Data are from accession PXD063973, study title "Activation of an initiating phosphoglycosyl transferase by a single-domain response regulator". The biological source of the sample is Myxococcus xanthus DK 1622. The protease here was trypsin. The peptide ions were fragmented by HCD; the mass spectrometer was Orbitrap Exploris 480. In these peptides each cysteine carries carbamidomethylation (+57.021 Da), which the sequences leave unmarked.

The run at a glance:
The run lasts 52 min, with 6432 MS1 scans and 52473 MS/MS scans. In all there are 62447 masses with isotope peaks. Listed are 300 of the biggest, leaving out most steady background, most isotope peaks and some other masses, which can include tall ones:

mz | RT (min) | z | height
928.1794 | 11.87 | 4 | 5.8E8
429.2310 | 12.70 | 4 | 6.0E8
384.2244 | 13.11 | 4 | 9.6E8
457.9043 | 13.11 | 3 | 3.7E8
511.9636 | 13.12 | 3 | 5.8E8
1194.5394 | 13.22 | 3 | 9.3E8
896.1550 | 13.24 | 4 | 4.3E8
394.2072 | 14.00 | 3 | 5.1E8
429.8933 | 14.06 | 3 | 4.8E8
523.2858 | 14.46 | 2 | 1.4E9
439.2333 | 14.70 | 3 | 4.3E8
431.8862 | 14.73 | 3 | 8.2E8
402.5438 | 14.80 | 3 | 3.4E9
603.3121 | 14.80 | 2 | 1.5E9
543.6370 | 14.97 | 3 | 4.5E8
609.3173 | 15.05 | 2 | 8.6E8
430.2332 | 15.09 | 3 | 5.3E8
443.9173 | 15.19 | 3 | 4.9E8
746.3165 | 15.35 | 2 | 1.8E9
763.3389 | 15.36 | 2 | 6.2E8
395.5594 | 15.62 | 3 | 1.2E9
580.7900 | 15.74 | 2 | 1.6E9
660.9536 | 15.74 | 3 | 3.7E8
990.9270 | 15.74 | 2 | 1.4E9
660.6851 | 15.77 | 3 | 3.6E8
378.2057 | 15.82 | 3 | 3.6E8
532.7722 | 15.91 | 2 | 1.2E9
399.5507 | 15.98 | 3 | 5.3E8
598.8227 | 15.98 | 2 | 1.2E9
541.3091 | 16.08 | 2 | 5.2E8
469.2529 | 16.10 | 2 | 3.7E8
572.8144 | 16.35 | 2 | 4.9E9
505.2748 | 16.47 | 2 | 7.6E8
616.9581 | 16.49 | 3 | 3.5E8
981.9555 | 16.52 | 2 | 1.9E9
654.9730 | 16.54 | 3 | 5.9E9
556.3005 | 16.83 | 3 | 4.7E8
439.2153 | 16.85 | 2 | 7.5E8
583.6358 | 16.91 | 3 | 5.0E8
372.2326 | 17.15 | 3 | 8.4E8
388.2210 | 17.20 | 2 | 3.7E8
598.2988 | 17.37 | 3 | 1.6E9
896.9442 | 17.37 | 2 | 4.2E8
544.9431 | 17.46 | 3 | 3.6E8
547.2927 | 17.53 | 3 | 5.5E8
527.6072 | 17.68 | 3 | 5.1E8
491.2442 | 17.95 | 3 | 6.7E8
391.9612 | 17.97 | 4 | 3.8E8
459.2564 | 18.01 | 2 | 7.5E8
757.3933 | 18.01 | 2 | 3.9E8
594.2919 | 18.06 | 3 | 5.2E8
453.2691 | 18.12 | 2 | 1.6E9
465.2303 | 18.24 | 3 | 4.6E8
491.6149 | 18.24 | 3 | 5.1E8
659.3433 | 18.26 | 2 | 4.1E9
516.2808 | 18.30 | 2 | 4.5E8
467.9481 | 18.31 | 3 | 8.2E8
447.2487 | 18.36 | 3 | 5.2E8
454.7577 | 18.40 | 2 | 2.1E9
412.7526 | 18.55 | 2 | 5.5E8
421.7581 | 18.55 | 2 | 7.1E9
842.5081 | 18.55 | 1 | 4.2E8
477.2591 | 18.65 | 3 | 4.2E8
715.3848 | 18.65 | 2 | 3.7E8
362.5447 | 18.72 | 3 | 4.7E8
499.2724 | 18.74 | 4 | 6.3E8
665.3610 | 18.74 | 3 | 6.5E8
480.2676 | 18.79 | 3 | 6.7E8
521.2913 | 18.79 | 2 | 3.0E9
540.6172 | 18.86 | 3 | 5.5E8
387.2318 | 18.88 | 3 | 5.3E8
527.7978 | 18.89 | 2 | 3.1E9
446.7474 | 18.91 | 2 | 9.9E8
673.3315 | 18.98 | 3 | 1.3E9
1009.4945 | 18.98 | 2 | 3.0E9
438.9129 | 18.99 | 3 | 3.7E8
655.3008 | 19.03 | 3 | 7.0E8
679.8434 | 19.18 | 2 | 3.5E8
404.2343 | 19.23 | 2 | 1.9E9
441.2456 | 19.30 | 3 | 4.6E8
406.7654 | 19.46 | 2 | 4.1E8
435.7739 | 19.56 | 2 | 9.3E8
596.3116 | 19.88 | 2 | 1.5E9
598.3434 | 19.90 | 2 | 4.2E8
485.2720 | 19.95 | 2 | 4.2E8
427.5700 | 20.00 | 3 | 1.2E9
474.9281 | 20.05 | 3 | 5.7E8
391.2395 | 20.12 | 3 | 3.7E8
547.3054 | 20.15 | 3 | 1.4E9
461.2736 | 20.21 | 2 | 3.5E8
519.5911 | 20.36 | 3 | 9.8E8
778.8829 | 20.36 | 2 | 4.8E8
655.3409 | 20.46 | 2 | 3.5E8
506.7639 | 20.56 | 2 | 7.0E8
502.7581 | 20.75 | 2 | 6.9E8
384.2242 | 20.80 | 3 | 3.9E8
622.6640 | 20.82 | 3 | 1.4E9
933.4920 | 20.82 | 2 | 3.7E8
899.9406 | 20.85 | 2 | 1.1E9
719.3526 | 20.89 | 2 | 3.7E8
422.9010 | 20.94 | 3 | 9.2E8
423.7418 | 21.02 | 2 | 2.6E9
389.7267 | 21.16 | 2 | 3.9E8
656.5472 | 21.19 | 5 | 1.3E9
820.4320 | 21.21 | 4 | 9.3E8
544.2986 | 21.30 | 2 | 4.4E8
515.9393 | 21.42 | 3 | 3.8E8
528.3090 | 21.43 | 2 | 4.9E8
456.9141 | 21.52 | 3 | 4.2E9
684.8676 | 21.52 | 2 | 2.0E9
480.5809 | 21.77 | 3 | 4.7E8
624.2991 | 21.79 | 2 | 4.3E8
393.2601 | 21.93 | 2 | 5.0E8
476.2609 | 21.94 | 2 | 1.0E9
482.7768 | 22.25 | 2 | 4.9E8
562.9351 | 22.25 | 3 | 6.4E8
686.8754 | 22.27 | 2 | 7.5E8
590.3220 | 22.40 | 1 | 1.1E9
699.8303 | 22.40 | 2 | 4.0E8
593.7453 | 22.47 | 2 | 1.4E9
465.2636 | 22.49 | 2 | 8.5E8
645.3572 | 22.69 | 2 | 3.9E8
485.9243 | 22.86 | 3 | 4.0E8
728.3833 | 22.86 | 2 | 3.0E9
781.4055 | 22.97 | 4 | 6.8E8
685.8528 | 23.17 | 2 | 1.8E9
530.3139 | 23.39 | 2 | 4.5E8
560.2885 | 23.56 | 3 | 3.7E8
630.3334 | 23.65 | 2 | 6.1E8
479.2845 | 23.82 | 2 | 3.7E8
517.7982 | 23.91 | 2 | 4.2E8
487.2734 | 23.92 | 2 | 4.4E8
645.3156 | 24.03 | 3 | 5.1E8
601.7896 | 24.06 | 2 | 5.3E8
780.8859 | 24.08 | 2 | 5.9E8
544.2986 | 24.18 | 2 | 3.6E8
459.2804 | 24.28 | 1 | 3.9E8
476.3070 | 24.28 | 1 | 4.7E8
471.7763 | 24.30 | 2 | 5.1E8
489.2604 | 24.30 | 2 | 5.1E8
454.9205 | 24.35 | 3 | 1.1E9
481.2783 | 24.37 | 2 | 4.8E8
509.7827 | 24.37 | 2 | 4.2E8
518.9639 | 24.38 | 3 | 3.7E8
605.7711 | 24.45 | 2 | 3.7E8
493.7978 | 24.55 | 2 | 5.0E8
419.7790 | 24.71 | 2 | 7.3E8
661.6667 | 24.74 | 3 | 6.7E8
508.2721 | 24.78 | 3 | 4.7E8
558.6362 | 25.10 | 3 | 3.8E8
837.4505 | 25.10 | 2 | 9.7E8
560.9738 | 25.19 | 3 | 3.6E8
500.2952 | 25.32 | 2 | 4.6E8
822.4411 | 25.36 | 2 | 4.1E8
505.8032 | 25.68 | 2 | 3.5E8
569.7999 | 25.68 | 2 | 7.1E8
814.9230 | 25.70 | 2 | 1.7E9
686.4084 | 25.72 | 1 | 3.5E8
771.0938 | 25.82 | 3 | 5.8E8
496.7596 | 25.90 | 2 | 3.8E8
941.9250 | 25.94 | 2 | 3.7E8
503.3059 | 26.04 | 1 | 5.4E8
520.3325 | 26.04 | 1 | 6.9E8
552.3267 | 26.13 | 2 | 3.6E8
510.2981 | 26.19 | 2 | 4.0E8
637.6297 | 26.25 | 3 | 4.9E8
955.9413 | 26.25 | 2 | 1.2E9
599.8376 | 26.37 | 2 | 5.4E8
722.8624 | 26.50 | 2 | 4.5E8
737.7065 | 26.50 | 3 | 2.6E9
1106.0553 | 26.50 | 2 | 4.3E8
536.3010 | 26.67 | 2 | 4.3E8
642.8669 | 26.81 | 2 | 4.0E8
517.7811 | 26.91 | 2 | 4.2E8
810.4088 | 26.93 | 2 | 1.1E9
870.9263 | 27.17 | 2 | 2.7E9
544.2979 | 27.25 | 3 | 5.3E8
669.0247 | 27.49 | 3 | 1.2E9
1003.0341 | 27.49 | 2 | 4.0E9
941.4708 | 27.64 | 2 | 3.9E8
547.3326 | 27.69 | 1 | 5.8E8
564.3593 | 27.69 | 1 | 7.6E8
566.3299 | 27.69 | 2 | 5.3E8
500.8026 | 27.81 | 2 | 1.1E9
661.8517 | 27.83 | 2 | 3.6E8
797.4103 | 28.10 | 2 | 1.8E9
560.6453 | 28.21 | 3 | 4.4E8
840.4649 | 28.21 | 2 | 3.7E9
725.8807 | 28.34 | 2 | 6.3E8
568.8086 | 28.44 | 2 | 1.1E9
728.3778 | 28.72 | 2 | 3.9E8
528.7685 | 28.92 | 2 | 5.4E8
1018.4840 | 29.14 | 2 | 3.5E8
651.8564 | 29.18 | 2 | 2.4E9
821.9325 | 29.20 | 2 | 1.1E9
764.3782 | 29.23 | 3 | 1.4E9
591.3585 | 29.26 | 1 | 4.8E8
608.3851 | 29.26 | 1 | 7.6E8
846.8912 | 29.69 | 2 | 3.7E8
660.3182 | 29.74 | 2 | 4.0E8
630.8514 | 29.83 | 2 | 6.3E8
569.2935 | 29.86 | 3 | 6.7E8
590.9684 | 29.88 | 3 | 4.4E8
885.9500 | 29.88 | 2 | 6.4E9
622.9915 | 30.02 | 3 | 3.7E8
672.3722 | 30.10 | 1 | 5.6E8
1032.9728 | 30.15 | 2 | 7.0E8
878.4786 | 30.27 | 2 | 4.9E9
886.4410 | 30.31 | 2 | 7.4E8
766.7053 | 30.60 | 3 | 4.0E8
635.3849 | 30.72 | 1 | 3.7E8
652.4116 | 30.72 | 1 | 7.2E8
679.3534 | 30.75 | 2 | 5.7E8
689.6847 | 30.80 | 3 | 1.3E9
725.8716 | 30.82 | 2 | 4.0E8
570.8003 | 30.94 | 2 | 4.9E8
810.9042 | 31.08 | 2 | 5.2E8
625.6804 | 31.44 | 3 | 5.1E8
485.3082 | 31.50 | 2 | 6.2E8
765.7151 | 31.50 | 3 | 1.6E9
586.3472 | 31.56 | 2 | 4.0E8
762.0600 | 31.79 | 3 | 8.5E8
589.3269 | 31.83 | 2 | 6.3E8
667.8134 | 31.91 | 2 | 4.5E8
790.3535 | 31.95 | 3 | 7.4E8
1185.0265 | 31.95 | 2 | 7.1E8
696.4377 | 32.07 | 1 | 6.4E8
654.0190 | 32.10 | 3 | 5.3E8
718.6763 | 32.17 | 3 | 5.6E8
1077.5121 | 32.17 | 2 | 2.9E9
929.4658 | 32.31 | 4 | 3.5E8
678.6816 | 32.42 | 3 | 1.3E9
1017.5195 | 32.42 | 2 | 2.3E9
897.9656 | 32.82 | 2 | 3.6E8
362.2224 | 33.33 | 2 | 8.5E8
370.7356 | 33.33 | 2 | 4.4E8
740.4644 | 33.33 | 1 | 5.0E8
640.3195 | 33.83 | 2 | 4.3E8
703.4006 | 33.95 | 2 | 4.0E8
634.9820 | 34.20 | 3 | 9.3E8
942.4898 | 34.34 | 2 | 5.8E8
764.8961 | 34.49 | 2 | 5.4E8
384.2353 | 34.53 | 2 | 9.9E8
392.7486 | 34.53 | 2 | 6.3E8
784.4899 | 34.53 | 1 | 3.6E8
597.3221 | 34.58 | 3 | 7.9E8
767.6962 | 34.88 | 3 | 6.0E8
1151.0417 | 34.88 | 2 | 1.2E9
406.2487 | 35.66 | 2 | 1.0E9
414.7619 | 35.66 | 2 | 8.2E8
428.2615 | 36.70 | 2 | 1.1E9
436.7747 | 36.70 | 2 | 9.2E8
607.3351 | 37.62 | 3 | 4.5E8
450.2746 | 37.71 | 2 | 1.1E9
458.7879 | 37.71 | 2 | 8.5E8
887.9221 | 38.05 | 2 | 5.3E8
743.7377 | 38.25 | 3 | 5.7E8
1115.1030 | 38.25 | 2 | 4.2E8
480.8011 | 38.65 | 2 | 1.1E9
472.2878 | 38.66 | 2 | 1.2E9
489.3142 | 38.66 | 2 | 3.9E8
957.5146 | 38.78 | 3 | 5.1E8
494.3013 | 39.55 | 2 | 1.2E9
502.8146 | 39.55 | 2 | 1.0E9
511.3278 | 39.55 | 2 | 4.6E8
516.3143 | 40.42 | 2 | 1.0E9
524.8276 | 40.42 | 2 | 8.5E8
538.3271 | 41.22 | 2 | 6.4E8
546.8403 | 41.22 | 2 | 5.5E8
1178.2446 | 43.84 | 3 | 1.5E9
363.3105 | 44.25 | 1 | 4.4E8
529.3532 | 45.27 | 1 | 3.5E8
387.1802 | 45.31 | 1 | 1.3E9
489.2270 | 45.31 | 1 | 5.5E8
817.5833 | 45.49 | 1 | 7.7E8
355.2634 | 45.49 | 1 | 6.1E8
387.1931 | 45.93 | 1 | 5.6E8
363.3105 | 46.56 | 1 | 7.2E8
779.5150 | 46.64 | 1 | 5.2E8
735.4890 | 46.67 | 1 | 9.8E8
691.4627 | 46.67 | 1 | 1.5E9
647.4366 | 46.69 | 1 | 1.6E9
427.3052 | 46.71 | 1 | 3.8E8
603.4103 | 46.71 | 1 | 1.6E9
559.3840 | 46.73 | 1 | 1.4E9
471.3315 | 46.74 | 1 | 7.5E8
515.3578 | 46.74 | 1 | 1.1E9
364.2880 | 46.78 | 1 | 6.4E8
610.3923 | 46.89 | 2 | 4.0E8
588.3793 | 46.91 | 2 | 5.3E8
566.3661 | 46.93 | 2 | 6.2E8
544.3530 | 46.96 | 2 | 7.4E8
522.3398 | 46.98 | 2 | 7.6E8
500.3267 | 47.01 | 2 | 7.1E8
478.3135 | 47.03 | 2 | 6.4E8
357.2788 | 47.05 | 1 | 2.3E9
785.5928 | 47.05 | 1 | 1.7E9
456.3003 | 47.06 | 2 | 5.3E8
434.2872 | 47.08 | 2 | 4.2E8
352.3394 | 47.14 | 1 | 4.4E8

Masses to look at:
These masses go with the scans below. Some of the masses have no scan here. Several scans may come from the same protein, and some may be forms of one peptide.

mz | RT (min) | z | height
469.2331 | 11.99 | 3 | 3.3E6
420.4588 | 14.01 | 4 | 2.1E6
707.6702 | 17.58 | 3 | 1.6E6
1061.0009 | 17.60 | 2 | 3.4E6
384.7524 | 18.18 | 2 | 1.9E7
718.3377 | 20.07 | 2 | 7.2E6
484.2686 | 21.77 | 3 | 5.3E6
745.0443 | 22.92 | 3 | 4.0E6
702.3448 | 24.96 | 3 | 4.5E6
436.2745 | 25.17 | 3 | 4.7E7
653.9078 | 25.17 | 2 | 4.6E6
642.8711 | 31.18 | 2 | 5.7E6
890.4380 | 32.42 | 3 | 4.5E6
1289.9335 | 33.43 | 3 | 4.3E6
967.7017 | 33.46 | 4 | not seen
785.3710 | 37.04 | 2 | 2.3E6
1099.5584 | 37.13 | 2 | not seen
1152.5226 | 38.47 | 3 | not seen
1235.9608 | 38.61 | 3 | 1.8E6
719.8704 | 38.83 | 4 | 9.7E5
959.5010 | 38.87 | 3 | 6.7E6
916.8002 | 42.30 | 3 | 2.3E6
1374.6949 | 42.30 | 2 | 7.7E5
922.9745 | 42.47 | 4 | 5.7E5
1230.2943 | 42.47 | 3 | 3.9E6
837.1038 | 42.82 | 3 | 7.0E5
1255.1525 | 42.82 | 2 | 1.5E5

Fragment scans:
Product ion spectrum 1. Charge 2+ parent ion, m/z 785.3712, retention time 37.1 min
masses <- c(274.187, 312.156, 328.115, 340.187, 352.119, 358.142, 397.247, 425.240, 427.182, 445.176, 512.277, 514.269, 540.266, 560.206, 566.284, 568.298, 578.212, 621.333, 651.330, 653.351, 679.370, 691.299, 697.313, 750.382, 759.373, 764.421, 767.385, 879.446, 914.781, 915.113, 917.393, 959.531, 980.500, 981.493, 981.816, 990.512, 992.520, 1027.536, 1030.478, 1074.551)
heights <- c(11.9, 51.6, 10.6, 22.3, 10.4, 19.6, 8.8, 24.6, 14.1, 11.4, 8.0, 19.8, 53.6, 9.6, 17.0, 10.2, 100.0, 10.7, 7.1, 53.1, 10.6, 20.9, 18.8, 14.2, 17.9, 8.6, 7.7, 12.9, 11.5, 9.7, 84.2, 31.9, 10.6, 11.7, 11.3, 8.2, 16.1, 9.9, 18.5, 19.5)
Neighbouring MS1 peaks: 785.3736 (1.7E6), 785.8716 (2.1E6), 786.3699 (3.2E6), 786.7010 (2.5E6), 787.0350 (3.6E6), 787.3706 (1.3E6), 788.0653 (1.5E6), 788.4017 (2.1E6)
Fragment annotation:
352.119  y3
578.212  y5
691.299  y6
917.393  y8
1030.478  y9
540.266  b5
653.351  b6
879.446  b8
560.206  y5-H2O
312.156  internal PDV
328.115  internal DPD
340.187  internal LPE
358.142  internal PEM
425.240  internal PDVL
427.182  internal DPDV
445.176  internal PEMS
566.284  internal PELPE
Putative peptide: LDPDVLPELPEMSD (good)
Source protein: DNA-binding protein (MXAN_4336, Q1D4B3)

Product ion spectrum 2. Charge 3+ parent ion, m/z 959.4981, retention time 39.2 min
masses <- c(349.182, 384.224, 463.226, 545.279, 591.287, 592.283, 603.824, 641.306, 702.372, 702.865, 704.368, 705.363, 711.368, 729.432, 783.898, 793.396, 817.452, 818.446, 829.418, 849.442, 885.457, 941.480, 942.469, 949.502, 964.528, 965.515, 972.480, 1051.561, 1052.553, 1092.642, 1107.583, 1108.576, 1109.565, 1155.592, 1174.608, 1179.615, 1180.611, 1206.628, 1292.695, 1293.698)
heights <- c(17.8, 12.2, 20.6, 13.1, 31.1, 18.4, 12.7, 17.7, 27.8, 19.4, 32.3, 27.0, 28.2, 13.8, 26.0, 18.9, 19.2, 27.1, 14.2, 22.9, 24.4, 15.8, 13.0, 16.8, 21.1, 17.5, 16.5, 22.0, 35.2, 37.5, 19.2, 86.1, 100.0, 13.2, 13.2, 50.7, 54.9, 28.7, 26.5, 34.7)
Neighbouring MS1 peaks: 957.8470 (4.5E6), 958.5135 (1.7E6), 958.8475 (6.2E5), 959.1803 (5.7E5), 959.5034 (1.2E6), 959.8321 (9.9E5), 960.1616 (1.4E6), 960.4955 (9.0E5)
Fragment annotation:
349.182  y3
463.226  y4
591.287  y5
704.368  y6
817.452  y7
964.528  y8
1051.561  y9
1108.576  y10
1179.615  y11
1292.695  y12
885.457  y16^2+
949.502  b9
1107.583  b11
1206.628  b12
603.824  b12^2+
711.368  b14^2+
849.442  b16^2+
545.279  b11-H2O^2+
702.372  b14-H2O^2+
702.865  b14-NH3^2+
783.898  b15-H2O^2+
1180.611  y11 isotope
1293.698  y12 isotope
Putative peptide: KTPPPADELSAVQSYLAGSFLLQNSSR (firm)
Source protein: Peptidase, M16 (Pitrilysin) family (MXAN_1624, Q1DBU7)

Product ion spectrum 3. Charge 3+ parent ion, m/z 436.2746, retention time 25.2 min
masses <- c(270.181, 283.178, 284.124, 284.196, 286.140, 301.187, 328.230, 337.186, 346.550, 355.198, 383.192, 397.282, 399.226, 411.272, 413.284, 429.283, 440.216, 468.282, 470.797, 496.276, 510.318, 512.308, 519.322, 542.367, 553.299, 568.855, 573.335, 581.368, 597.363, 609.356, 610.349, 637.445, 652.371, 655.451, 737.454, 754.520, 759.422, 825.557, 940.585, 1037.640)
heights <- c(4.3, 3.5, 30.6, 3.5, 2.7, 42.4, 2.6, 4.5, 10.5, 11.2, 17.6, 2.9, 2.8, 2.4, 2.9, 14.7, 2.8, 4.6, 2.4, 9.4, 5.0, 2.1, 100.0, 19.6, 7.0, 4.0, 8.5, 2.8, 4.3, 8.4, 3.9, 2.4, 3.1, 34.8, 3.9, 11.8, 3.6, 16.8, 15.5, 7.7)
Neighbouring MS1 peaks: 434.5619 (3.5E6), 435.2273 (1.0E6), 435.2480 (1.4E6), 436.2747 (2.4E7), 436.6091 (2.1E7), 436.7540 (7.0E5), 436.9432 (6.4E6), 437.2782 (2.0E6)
Fragment annotation:
301.187  y3
429.283  y4
542.367  y5
655.451  y6
328.230  y6^2+
754.520  y7
825.557  y8
413.284  y8^2+
940.585  y9
470.797  y9^2+
1037.640  y10
519.322  y10^2+
346.550  y10^3+
568.855  y11^2+
597.363  y12^2+
270.181  b3
553.299  b6
652.371  b7
283.178  y3-H2O
411.272  y4-H2O
510.318  y10-H2O^2+
284.124  internal PDA
284.196  internal AVL
286.140  internal DAV
383.192  internal VPDA
397.282  internal AVLL
399.226  internal DAVL
496.276  internal PDAVL
Putative peptide: IGVPDAVLLKPGK (firm)
Source protein: Response regulator (MXAN_4232, Q1D4L6)

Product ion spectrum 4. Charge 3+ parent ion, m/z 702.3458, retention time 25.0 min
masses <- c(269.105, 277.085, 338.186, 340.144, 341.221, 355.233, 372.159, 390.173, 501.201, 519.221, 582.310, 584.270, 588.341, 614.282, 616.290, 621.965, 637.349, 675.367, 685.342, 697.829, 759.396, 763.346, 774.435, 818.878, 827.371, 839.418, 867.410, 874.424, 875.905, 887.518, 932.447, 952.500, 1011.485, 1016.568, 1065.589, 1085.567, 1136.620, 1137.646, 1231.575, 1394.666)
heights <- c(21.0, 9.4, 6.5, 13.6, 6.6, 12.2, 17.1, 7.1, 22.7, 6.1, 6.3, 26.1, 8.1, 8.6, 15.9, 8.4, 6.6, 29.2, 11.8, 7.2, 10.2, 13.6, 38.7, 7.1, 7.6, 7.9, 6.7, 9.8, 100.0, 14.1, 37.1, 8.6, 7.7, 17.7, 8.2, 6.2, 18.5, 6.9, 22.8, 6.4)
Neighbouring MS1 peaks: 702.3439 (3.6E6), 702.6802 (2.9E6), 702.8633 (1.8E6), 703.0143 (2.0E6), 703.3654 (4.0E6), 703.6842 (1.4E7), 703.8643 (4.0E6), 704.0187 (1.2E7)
Fragment annotation:
759.396  y7
874.424  y8
1011.485  y9
763.346  y14^2+
827.371  y15^2+
875.905  y16^2+
584.270  y16^3+
932.447  y17^2+
621.965  y17^3+
355.233  b3
Putative peptide: LQLPQAEQDAHDAEAELAR (good)
Source protein: Response regulator (MXAN_4232, Q1D4L6)

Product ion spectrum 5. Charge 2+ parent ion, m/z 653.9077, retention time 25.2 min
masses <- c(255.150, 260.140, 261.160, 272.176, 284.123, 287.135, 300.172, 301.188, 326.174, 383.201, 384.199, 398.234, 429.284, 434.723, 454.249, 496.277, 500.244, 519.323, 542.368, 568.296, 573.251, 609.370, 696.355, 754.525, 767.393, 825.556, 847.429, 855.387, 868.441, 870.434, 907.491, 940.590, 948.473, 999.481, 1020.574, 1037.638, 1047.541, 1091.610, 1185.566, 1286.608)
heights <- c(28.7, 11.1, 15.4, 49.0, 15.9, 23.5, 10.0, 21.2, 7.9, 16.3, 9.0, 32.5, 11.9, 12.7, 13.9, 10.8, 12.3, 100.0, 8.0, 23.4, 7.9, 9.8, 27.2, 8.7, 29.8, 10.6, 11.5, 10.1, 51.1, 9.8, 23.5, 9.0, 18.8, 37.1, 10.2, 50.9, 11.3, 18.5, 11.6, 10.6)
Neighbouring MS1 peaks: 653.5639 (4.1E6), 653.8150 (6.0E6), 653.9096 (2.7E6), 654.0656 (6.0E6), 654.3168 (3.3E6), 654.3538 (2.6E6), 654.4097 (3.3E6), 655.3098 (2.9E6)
The same neutral mass as scan 3, in a different charge state and at about the same time. Recurring here: that scan's y3, y4, y5, y7, y8, y9, y10 and y10^2+.
Fragment annotation:
301.188  y3
429.284  y4
542.368  y5
754.525  y7
825.556  y8
940.590  y9
1037.638  y10
519.323  y10^2+
284.123  internal PDA
496.277  internal PDAVL
Putative peptide: IGVPDAVLLKPGK (firm)
Source protein: Response regulator (MXAN_4232, Q1D4L6)
Probably co-isolated: WLEDEKAPEVQTWMTAQNAHAR, 4+, precursor 653.56. Ions: b2 300.172, y5 568.296, y6 696.355, y7 767.393, y8 868.441, y9 999.481, y10 1185.566, y11 1286.608

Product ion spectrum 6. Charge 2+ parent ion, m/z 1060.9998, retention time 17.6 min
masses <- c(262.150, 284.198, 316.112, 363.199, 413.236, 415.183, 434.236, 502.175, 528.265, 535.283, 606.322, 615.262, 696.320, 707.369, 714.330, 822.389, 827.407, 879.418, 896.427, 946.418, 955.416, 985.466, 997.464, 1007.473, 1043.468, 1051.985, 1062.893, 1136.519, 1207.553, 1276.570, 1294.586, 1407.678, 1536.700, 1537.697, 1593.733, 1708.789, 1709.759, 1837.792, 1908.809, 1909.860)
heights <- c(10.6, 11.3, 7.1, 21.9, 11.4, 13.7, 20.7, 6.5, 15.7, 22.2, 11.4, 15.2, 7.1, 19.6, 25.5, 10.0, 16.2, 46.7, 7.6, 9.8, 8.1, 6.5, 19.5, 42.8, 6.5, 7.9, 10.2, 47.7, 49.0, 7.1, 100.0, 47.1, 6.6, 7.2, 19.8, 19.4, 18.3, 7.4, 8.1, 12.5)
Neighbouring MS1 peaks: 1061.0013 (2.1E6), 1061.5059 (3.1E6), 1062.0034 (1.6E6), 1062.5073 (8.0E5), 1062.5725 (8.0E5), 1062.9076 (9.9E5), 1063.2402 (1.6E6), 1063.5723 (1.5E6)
Fragment annotation:
262.150  y2
363.199  y3
434.236  y4
535.283  y5
606.322  y6
707.369  y7
822.389  y8
879.418  y9
1007.473  y10
1136.519  y11
1207.553  y12
1294.586  y13
1407.678  y14
1536.700  y15
1593.733  y16
1708.789  y17
1837.792  y18
1908.809  y19
284.198  b3
413.236  b4
528.265  b5
714.330  b7
827.407  b8
985.466  b10
1276.570  y13-H2O
946.418  y19-NH3^2+
696.320  b7-H2O
896.427  b9-H2O
1051.985  prec-H2O^2+
316.112  internal AED
415.183  internal VAED
1537.697  y15 isotope
Putative peptide: LVAEDGELSAEQGDTATATSR (firm)
Source protein: Uncharacterized protein (MXAN_0120, Q1DG20)

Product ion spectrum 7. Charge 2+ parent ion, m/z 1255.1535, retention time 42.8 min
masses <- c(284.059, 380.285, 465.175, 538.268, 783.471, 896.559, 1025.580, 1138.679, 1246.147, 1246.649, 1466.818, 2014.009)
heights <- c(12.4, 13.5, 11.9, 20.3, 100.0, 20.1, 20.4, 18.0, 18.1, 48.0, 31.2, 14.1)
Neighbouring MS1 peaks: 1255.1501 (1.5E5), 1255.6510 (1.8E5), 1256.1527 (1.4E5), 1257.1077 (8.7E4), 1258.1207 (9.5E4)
Fragment annotation:
783.471  y7
896.559  y8
1138.679  y10
1466.818  y13
1246.147  prec-H2O^2+
1246.649  prec-H2O^2+ isotope
Putative peptide: QQAGLGMEEVAEQLEIPVEVLAR (tentative)
Source protein: DNA-binding protein (MXAN_4336, Q1D4B3), if the peptide is right

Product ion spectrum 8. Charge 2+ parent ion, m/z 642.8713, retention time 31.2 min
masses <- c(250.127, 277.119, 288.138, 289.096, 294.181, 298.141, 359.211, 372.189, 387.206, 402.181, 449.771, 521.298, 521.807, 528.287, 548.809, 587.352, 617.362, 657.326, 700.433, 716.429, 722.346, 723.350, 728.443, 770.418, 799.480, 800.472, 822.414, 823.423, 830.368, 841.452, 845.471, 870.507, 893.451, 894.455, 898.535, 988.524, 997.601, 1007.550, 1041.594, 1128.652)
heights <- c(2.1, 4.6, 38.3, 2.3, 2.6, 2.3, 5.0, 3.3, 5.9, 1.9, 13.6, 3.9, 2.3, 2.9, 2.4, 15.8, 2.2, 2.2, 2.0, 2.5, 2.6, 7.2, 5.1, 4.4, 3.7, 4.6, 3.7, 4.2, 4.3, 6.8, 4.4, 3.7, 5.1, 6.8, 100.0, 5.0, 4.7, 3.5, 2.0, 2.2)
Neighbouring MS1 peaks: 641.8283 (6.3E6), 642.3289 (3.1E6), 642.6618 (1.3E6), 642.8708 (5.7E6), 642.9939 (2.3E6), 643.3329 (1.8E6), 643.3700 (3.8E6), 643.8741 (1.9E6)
Fragment annotation:
587.352  y5
700.433  y6
898.535  y8
449.771  y8^2+
997.601  y9
1128.652  y10
288.138  b3
387.206  b4
359.211  a4
Putative peptide: GVMVPTIPTLTR (good)
Source protein: DNA-binding protein (MXAN_4336, Q1D4B3)

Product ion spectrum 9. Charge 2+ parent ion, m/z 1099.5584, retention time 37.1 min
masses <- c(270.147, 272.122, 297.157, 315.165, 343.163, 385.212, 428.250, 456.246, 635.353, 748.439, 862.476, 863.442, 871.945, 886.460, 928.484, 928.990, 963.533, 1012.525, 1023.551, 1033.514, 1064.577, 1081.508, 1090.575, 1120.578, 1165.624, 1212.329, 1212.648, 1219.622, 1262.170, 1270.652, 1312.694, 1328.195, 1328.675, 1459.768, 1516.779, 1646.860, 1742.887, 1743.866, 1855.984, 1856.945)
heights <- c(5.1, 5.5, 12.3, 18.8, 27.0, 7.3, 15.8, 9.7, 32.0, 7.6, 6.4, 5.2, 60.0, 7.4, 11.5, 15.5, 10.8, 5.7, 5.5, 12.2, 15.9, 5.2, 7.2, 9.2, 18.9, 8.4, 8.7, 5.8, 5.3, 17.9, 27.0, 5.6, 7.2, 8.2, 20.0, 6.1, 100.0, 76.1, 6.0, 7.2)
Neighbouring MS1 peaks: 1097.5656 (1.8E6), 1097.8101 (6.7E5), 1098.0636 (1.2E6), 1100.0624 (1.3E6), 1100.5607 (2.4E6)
Fragment annotation: nothing assigned
Putative peptide: unknown

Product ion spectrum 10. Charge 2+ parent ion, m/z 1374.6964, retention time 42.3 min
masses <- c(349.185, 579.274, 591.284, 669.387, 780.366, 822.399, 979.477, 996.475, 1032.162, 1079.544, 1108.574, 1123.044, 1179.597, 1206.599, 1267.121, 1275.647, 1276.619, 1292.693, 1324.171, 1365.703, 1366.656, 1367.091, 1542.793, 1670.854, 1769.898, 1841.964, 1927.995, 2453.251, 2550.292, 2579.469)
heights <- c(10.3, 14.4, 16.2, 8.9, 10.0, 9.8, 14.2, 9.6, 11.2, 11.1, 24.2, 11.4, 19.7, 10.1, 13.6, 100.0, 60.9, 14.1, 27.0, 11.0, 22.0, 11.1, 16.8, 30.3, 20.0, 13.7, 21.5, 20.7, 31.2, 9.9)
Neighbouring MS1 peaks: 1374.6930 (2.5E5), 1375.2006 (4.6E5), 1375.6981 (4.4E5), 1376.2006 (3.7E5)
Against scan 2, this peptide measures about 128.09 Da lighter. Recurring here: that scan's y3, y5, y10, y11 and y12. Moved by the same mass: scan 2's b11 to 979.477 (b10 here).
Fragment annotation:
349.185  y3
591.284  y5
1108.574  y10
1179.597  y11
1292.693  y12
1542.793  y14
1670.854  y15
1769.898  y16
1927.995  y18
2453.251  y23
2550.292  y24
1275.647  y24^2+
1324.171  y25^2+
579.274  b6
979.477  b10
1206.599  b12
1267.121  y24-NH3^2+
1276.619  b13-NH3
1365.703  prec-H2O^2+
Putative peptide: TPPPADELSAVQSYLAGSFLLQNSSR (firm)
Source protein: Peptidase, M16 (Pitrilysin) family (MXAN_1624, Q1DBU7)

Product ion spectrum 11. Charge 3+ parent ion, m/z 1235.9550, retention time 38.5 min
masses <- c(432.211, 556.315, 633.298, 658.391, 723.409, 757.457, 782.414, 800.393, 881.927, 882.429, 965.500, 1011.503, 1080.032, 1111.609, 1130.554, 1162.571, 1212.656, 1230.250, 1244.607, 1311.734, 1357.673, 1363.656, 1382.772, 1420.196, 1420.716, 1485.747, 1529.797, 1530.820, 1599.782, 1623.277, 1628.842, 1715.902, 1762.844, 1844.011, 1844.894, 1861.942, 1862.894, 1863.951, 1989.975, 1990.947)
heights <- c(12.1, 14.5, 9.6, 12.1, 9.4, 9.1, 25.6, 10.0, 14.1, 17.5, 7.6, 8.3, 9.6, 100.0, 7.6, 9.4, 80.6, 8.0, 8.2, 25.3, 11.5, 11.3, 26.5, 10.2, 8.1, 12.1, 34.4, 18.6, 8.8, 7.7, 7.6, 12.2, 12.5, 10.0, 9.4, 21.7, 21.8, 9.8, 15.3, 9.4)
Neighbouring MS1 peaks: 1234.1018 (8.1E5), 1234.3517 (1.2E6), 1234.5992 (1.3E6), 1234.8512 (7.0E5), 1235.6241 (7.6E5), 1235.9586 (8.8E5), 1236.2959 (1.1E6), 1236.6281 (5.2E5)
Fragment annotation:
658.391  y6
757.457  y7
1111.609  y10
556.315  y10^2+
1212.656  y11
1311.734  y12
1382.772  y13
1529.797  y14
1715.902  y16
782.414  b7
1244.607  b11
1357.673  b12
1485.747  b13
1599.782  b14
800.393  b14^2+
1762.844  b15
881.927  b15^2+
1861.942  b16
1989.975  b17
1844.894  b16-NH3
1080.032  b19-NH3^2+
882.429  b15^2+ isotope
Putative peptide: FVDLHGLPDSYLQNYVQSVM(ox)AVTPEQVQQLAAK picked at isotope +1 (fair); FVDLHGLPDSYLQNYVQ(deam)SVM(ox)AVTPEQVQQLAAK (speculative)
Source protein: Peptidase, M16 (Pitrilysin) family (MXAN_1624, Q1DBU7)

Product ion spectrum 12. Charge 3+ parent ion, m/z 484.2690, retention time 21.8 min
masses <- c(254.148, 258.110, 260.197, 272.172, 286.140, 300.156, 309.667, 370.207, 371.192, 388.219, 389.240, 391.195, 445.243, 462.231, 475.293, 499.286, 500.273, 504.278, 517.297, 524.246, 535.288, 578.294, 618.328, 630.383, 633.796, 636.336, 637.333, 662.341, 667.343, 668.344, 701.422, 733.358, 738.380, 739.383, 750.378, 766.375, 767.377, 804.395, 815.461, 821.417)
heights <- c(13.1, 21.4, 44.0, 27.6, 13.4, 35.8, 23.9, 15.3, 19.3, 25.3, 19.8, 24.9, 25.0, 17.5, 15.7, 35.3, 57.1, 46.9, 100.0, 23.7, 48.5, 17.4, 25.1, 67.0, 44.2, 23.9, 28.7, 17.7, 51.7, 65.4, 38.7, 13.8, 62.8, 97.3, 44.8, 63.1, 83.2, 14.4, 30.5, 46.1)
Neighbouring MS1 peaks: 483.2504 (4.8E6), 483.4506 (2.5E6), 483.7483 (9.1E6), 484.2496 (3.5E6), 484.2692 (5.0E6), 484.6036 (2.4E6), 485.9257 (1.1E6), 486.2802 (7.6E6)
Fragment annotation:
260.197  y2
389.240  y3
517.297  y4
630.383  y5
701.422  y6
815.461  y7
388.219  b4
535.288  b5
636.336  b6
750.378  b7
821.417  b8
499.286  y4-H2O
500.273  y4-NH3
370.207  b4-H2O
371.192  b4-NH3
618.328  b6-H2O
309.667  b6-H2O^2+
733.358  b7-NH3
804.395  b8-NH3
258.110  internal QE
Putative peptide: KGTTFTNAIQEIK (firm)
Source protein: Response regulator (MXAN_4232, Q1D4L6)

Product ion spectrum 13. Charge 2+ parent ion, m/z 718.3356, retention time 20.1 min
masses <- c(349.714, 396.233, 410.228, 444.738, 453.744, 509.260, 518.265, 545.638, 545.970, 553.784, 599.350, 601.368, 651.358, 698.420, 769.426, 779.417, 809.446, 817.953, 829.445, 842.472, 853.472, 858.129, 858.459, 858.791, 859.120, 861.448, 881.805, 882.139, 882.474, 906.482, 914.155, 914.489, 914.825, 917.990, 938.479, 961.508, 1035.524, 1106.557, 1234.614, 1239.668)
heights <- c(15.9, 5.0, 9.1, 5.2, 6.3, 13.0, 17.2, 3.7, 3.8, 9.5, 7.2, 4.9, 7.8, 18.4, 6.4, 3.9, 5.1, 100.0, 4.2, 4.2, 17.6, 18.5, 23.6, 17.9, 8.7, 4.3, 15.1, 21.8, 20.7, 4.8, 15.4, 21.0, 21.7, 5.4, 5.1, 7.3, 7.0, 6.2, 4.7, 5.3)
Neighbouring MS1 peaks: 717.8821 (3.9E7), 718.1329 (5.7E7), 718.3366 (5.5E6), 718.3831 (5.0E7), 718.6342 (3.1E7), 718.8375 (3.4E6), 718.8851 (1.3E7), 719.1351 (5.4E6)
Fragment annotation:
599.350  y5
861.448  y7
Putative peptide: CANTQFDPEVVR (tentative)
Source protein: Response regulator (MXAN_4232, Q1D4L6), if the peptide is right
Probably co-isolated: GAPASARPAPASEAPAARPAAASGSPAELLR, 4+, precursor 717.88. Ions: y5 601.368, y6 698.420, b9 779.417, y8 842.472, b14 1234.614, y13 1239.668

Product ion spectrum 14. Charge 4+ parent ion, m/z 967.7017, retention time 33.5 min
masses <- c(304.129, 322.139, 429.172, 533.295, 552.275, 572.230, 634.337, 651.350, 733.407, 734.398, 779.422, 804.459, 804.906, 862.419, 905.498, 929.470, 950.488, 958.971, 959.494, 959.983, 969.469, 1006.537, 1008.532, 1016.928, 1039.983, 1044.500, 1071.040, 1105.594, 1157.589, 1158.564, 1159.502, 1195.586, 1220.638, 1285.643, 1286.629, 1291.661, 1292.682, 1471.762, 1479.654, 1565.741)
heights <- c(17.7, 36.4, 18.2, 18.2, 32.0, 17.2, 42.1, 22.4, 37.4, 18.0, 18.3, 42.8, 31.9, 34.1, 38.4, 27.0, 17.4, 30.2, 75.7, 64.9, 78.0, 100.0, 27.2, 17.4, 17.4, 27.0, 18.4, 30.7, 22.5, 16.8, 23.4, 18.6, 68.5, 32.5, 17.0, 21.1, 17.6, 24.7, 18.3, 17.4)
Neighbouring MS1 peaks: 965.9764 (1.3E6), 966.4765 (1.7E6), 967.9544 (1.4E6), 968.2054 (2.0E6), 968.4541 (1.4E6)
Fragment annotation:
533.295  y5
634.337  y6
733.407  y7
804.459  y8
905.498  y9
1006.537  y10
1105.594  y11
1220.638  y12
1291.661  y13
322.139  b3
572.230  b5
304.129  b3-H2O
429.172  internal QNAD
Putative peptide: GYTYSPYSDVSTHLEDAYWVQNADVTTAVTGESLK (good)
Source protein: Peptidase, M16 (Pitrilysin) family (MXAN_1624, Q1DBU7)

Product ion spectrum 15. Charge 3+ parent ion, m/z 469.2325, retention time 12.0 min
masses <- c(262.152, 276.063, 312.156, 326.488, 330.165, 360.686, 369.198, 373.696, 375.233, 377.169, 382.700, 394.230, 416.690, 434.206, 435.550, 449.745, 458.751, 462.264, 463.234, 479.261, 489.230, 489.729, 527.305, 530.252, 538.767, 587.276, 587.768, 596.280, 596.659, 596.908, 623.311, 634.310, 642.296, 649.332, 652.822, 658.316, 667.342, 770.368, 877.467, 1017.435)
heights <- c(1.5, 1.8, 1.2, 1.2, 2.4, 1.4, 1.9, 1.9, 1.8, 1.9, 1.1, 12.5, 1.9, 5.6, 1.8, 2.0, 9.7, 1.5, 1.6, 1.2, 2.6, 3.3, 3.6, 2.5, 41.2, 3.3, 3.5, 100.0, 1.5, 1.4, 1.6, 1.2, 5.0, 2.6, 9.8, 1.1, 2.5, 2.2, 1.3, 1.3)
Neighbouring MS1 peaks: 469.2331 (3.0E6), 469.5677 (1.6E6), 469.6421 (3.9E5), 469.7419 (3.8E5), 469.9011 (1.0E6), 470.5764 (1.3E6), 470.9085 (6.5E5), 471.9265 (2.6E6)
Fragment annotation:
394.230  y8^2+
458.751  y9^2+
538.767  y10^2+
596.280  y11^2+
652.822  y12^2+
435.550  y12^3+
330.165  b3
527.305  y5-NH3
449.745  y9-H2O^2+
530.252  y10-NH3^2+
587.276  y11-H2O^2+
587.768  y11-NH3^2+
312.156  b3-H2O
463.234  prec-H2O^3+
276.063  internal DC
Putative peptide: TLDCEGSVGGVRR (good)
Source protein: Aspartokinase (MXAN_4877, Q1D2T9)

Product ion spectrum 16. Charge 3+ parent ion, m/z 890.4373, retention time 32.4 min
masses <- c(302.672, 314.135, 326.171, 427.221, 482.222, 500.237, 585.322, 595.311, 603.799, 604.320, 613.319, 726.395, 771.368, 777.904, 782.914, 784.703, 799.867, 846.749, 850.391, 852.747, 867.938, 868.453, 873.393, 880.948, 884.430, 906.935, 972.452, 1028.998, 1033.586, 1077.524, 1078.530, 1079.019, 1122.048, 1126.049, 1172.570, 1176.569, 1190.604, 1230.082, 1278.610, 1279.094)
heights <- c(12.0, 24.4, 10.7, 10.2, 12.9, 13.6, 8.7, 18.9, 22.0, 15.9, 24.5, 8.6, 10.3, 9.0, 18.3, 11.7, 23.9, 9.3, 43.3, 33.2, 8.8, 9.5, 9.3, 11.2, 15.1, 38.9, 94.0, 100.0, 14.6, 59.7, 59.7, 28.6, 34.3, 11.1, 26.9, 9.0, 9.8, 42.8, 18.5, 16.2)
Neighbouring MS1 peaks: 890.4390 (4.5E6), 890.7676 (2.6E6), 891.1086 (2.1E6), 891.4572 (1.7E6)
Fragment annotation:
302.672  y4^2+
603.799  y10^2+
799.867  y14^2+
850.391  y15^2+
906.935  y16^2+
972.452  y17^2+
1028.998  y18^2+
1078.530  y19^2+
1122.048  y20^2+
1172.570  y21^2+
1230.082  y22^2+
1278.610  y23^2+
852.747  y23^3+
326.171  b3
427.221  b4
613.319  b6
595.311  b6-H2O
585.322  a6
884.430  prec-H2O^3+
314.135  internal PDT
500.237  internal PDTSV
Putative peptide: LPDTSVIMLTGYGDTESAVDCLRR (firm)
Source protein: Response regulator (MXAN_4232, Q1D4L6)

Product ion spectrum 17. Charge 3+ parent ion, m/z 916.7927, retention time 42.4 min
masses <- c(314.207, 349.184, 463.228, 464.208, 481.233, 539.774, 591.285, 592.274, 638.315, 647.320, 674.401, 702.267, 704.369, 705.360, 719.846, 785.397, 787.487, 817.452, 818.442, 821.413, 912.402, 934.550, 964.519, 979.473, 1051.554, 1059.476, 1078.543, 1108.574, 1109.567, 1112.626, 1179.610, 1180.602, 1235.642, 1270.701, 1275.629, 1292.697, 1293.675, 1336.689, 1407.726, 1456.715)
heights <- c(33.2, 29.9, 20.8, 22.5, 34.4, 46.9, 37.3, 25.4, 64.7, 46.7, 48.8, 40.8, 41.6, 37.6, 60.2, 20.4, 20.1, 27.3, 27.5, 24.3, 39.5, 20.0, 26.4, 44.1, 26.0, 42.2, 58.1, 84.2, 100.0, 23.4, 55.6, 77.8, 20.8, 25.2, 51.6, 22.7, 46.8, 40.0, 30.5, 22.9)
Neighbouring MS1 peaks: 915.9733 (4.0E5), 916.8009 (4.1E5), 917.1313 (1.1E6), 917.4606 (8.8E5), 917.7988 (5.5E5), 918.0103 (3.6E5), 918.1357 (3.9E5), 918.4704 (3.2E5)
Same neutral mass as scan 10, in a different charge state and at about the same time. Shared peaks include scan 10's b10, y3, y5, y10, y11 and y12.
Fragment annotation:
349.184  y3
463.228  y4
591.285  y5
704.369  y6
817.452  y7
964.519  y8
1051.554  y9
1108.574  y10
1179.610  y11
1292.697  y12
979.473  b10
1078.543  b11
Putative peptide: TPPPADELSAVQSYLAGSFLLQNSSR (good)
Source protein: Peptidase, M16 (Pitrilysin) family (MXAN_1624, Q1DBU7)

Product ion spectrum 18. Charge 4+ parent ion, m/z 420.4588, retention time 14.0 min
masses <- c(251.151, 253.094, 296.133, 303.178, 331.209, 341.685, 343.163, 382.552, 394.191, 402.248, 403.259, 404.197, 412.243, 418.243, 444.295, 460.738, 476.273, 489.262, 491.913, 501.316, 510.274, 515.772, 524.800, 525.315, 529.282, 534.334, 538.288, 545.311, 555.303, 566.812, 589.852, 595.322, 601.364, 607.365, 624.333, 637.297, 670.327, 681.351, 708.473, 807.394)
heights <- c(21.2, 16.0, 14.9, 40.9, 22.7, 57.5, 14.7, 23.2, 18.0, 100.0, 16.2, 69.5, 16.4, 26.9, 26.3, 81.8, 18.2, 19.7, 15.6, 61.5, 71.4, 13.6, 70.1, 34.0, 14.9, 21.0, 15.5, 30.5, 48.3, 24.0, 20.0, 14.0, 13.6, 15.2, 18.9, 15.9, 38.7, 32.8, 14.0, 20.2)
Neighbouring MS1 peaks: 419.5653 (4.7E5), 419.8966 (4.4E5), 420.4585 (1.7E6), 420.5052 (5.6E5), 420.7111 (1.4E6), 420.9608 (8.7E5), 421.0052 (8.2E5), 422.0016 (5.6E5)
Fragment annotation:
418.243  y4
555.303  y5
670.327  y6
807.394  y7
404.197  y7^2+
460.738  y8^2+
510.274  y9^2+
566.812  y10^2+
624.333  y11^2+
681.351  y12^2+
343.163  internal NDL
Putative peptide: TSENDLVLHDHGVSR (firm)
Source protein: FHA domain protein (MXAN_4649, Q1D3F8)

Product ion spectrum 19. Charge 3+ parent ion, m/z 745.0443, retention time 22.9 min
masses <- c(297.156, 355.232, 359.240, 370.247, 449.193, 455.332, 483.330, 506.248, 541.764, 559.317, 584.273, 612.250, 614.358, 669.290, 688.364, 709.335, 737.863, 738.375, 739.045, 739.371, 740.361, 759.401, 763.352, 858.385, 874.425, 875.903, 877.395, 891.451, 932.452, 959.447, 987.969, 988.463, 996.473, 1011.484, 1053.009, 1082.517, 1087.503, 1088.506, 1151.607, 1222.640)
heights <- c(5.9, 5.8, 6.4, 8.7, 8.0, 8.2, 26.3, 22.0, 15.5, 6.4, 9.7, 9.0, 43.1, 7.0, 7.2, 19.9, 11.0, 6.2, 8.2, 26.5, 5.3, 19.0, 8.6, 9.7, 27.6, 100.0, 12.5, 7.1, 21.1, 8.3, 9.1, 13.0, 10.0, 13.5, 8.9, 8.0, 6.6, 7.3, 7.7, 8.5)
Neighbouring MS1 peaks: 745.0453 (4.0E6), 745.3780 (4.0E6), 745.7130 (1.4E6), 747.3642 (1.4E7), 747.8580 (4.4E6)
Compared with scan 4, the neutral mass is about 128.10 Da heavier. Recurring here: that scan's y7, y8, y9, y14^2+, y16^2+ and y17^2+. Shifted by that mass: that scan's b3 to 483.330 (b4 here).
Fragment annotation:
359.240  y3
559.317  y5
688.364  y6
759.401  y7
874.425  y8
1011.484  y9
506.248  y9^2+
1082.517  y10
541.764  y10^2+
763.352  y14^2+
875.903  y16^2+
932.452  y17^2+
996.473  y18^2+
1053.009  y19^2+
370.247  b3
483.330  b4
1151.607  b10
1222.640  b11
737.863  b13^2+
987.969  y18-NH3^2+
455.332  a4
739.045  prec-H2O^3+
739.371  prec-NH3^3+
297.156  internal PQA
355.232  internal LQL
988.463  y18-NH3^2+ isotope
Putative peptide: KLQLPQAEQDAHDAEAELAR (firm)
Source protein: Response regulator (MXAN_4232, Q1D4L6)

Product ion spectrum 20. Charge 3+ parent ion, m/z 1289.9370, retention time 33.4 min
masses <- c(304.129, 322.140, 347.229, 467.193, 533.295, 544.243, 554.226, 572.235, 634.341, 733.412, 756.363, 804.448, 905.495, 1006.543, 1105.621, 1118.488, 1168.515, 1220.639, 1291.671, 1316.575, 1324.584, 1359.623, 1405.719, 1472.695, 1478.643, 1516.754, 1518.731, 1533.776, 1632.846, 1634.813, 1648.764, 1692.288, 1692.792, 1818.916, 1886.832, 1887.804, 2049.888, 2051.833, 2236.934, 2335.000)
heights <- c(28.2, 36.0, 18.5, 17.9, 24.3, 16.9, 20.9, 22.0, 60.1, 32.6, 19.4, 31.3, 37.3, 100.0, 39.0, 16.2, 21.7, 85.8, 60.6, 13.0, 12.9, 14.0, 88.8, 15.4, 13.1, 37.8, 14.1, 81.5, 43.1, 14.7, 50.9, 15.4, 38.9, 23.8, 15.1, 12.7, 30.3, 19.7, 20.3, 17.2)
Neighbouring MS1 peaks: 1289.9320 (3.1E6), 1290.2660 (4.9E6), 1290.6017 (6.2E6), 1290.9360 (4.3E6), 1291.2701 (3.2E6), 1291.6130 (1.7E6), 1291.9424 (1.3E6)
The same neutral mass as scan 14, in a different charge state and at about the same time. Shared peaks include scan 14's y5, y6, y7, y8, y9, y10, y12 and y13.
Fragment annotation:
347.229  y3
533.295  y5
634.341  y6
733.412  y7
804.448  y8
905.495  y9
1006.543  y10
1105.621  y11
1220.639  y12
1291.671  y13
1405.719  y14
1533.776  y15
1632.846  y16
1818.916  y17
1518.731  y28^2+
1692.288  y31^2+
322.140  b3
572.235  b5
2049.888  b18
1118.488  b19^2+
1324.584  b23^2+
1516.754  y15-NH3
304.129  b3-H2O
467.193  b4-H2O
554.226  b5-H2O
544.243  a5
1692.792  y31^2+ isotope
Putative peptide: GYTYSPYSDVSTHLEDAYWVQNADVTTAVTGESLK (firm)
Source protein: Peptidase, M16 (Pitrilysin) family (MXAN_1624, Q1DBU7)

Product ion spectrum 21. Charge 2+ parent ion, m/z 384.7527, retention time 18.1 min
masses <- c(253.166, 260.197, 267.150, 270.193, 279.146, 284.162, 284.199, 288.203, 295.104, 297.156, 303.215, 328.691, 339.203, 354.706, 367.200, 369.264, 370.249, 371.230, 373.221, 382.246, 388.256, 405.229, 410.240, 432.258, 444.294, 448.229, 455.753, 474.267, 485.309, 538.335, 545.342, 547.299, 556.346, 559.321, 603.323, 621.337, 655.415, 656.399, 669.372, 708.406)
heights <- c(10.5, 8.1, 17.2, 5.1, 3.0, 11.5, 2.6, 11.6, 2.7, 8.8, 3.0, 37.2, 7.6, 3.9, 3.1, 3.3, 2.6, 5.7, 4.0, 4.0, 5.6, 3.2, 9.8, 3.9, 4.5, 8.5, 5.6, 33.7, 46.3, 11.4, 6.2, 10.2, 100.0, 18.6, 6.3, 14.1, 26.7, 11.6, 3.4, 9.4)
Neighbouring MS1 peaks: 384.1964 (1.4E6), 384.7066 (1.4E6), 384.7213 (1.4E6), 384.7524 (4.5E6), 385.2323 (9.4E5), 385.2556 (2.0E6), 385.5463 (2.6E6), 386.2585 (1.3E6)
Fragment annotation:
260.197  y2
388.256  y3
485.309  y4
556.346  y5
655.415  y6
284.199  b3
371.230  y3-NH3
297.156  internal APQ
339.203  internal PQL
410.240  internal APQL
Putative peptide: LVAPQLK (good)
Source protein: Peptidase, M16 (Pitrilysin) family (MXAN_1624, Q1DBU7)

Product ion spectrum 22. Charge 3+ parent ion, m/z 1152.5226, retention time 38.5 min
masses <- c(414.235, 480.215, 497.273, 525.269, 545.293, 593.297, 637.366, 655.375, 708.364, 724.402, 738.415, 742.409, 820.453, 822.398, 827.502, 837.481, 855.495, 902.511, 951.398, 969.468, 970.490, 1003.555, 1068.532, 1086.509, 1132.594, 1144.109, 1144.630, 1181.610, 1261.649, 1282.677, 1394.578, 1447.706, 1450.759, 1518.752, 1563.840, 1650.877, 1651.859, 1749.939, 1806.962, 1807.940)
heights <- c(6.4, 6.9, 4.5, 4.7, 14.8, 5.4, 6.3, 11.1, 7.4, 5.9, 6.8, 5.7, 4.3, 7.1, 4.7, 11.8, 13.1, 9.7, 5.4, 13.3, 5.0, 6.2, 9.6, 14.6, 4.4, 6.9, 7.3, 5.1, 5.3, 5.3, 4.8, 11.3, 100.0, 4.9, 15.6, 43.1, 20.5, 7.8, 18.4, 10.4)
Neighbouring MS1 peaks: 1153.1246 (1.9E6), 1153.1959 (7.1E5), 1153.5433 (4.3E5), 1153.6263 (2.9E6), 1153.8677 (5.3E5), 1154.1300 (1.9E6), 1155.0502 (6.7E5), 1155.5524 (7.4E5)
Fragment annotation:
480.215  y4
593.297  y5
902.511  y8
1003.555  y9
1132.594  y10
1261.649  y11
1447.706  y13
1518.752  y14
951.398  b8
1394.578  b13
Putative peptide: EEGYNCVVAN(deam)GAEMALDLAGEEETPLVISDMK (good)
Source protein: Response regulator (MXAN_4232, Q1D4L6)

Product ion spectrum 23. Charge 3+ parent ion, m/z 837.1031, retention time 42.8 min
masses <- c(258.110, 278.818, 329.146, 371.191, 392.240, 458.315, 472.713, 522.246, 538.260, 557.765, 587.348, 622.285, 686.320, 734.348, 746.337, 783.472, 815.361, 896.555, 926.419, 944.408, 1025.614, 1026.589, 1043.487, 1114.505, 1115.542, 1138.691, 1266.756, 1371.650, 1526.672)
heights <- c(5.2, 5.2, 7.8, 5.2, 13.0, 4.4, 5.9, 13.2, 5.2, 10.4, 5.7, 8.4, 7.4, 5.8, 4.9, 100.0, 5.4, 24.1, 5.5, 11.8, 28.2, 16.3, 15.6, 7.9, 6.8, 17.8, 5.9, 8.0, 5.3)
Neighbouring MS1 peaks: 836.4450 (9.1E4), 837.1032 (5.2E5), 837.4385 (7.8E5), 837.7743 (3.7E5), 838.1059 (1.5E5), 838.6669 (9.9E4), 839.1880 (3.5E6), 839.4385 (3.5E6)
Fragment annotation:
458.315  y4
587.348  y5
783.472  y7
392.240  y7^2+
896.555  y8
1025.614  y9
1138.691  y10
1266.756  y11
686.320  b7
815.361  b8
944.408  b9
1043.487  b10
1114.505  b11
538.260  b6-NH3
926.419  b9-H2O
258.110  internal EQ
329.146  internal AEQ
371.191  internal EQL
Putative peptide: QQAGLGMEEVAEQLEIPVEVLAR (firm)
Source protein: DNA-binding protein (MXAN_4336, Q1D4B3)

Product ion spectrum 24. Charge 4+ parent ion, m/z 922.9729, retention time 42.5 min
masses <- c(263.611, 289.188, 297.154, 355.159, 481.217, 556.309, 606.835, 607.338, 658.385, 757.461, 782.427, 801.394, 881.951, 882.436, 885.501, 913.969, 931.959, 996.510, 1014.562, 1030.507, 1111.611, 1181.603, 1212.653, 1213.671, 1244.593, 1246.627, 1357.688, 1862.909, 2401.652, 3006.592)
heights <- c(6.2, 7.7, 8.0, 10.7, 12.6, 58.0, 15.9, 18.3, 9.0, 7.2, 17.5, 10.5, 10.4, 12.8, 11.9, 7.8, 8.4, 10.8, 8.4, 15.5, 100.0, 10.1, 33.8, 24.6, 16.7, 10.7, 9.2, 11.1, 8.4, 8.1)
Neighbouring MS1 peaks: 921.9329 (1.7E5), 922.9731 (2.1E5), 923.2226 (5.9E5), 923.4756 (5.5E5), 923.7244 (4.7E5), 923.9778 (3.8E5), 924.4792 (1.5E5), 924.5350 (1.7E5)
Fragment annotation:
289.188  y3
658.385  y6
757.461  y7
885.501  y8
1014.562  y9
1111.611  y10
556.309  y10^2+
1212.653  y11
606.835  y11^2+
782.427  b7
1244.593  b11
1357.688  b12
1030.507  b18-NH3^2+
355.159  internal PEQ
607.338  y11^2+ isotope
Putative peptide: FVDLHGLPDSYLQNYVQSVMAVTPEQVQQLAAK (good)
Source protein: Peptidase, M16 (Pitrilysin) family (MXAN_1624, Q1DBU7)

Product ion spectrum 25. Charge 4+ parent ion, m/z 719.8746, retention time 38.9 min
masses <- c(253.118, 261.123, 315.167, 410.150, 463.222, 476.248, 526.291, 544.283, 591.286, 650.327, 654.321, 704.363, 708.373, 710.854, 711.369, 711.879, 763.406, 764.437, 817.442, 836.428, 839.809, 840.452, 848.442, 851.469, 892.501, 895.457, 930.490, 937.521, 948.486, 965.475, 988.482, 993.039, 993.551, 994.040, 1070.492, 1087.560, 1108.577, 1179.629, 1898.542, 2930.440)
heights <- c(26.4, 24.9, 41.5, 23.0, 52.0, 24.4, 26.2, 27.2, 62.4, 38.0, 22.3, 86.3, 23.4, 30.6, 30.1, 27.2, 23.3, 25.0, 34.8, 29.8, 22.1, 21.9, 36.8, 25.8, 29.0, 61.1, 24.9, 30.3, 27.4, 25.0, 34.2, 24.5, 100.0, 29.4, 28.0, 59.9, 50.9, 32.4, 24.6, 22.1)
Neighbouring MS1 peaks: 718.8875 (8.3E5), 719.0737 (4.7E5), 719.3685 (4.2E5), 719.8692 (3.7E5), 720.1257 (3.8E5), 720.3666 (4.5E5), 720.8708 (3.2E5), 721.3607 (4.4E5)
The same neutral mass as scan 2, at another charge and at about the same time. Recurring here: that scan's b14^2+, y4, y5, y6, y7, y10 and y11.
Fragment annotation:
463.222  y4
591.286  y5
704.363  y6
817.442  y7
526.291  y9^2+
1108.577  y10
1179.629  y11
836.428  b8
711.369  b14^2+
840.452  b16-H2O^2+
948.486  b19-NH3^2+
315.167  internal VQS
Putative peptide: KTPPPADELSAVQSYLAGSFLLQNSSR (good)
Source protein: Peptidase, M16 (Pitrilysin) family (MXAN_1624, Q1DBU7)

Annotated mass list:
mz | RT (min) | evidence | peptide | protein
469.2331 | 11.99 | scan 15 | TLDCEGSVGGVRR | Aspartokinase (Q1D2T9)
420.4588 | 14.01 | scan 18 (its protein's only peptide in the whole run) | TSENDLVLHDHGVSR | FHA domain protein (Q1D3F8) (rests on one peptide)
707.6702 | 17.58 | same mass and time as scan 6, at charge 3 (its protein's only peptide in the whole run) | LVAEDGELSAEQGDTATATSR | Uncharacterized protein (Q1DG20) (rests on one peptide)
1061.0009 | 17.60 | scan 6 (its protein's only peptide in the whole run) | LVAEDGELSAEQGDTATATSR | Uncharacterized protein (Q1DG20) (rests on one peptide)
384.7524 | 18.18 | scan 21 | LVAPQLK | Peptidase, M16 (Pitrilysin) family (Q1DBU7)
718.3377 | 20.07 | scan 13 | CANTQFDPEVVR (uncertain) | Response regulator (Q1D4L6), if the peptide is right
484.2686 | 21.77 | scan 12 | KGTTFTNAIQEIK | Response regulator (Q1D4L6)
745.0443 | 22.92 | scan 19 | KLQLPQAEQDAHDAEAELAR | Response regulator (Q1D4L6)
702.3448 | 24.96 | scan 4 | LQLPQAEQDAHDAEAELAR | Response regulator (Q1D4L6)
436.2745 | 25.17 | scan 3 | IGVPDAVLLKPGK | Response regulator (Q1D4L6)
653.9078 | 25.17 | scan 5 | IGVPDAVLLKPGK | Response regulator (Q1D4L6)
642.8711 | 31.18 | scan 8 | GVMVPTIPTLTR | DNA-binding protein (Q1D4B3)
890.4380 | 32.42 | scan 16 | LPDTSVIMLTGYGDTESAVDCLRR | Response regulator (Q1D4L6)
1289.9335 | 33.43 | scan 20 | GYTYSPYSDVSTHLEDAYWVQNADVTTAVTGESLK | Peptidase, M16 (Pitrilysin) family (Q1DBU7)
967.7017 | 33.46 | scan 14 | GYTYSPYSDVSTHLEDAYWVQNADVTTAVTGESLK | Peptidase, M16 (Pitrilysin) family (Q1DBU7)
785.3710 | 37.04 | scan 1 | LDPDVLPELPEMSD | DNA-binding protein (Q1D4B3)
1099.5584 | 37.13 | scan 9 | no label | -
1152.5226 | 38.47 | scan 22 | EEGYNCVVAN(deam)GAEMALDLAGEEETPLVISDMK | Response regulator (Q1D4L6)
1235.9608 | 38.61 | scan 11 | FVDLHGLPDSYLQNYVQSVM(ox)AVTPEQVQQLAAK picked at isotope +1 (uncertain) | Peptidase, M16 (Pitrilysin) family (Q1DBU7)
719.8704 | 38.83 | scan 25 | KTPPPADELSAVQSYLAGSFLLQNSSR | Peptidase, M16 (Pitrilysin) family (Q1DBU7)
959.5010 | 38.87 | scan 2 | KTPPPADELSAVQSYLAGSFLLQNSSR | Peptidase, M16 (Pitrilysin) family (Q1DBU7)
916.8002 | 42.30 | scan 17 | TPPPADELSAVQSYLAGSFLLQNSSR | Peptidase, M16 (Pitrilysin) family (Q1DBU7)
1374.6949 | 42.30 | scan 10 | TPPPADELSAVQSYLAGSFLLQNSSR | Peptidase, M16 (Pitrilysin) family (Q1DBU7)
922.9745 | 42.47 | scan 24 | FVDLHGLPDSYLQNYVQSVMAVTPEQVQQLAAK | Peptidase, M16 (Pitrilysin) family (Q1DBU7)
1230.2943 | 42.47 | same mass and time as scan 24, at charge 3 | FVDLHGLPDSYLQNYVQSVMAVTPEQVQQLAAK | Peptidase, M16 (Pitrilysin) family (Q1DBU7)
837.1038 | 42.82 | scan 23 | QQAGLGMEEVAEQLEIPVEVLAR | DNA-binding protein (Q1D4B3)
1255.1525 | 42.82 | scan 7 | QQAGLGMEEVAEQLEIPVEVLAR (uncertain) | DNA-binding protein (Q1D4B3), if the peptide is right

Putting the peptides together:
- Scans 1, 8 and 23: 3 peptides of DNA-binding protein (MXAN_4336, Q1D4B3). These scans cover residues 34-56, 60-71 and 78-91 of its 91 residues. Scan 7 may belong here too.
- Scans 2, 10, 11, 14, 17, 20, 21, 24 and 25: 5 peptides of Peptidase, M16 (Pitrilysin) family (MXAN_1624, Q1DBU7). These scans cover residues 331-365, 376-402, 411-443 and 460-466 of its 473 residues.
- Scans 3, 4, 5, 12, 16, 19 and 22: 6 peptides of Response regulator (MXAN_4232, Q1D4L6). These scans cover residues 30-61, 78-101, 220-232, 310-322 and 356-375 of its 411 residues. Scan 13 may belong here too.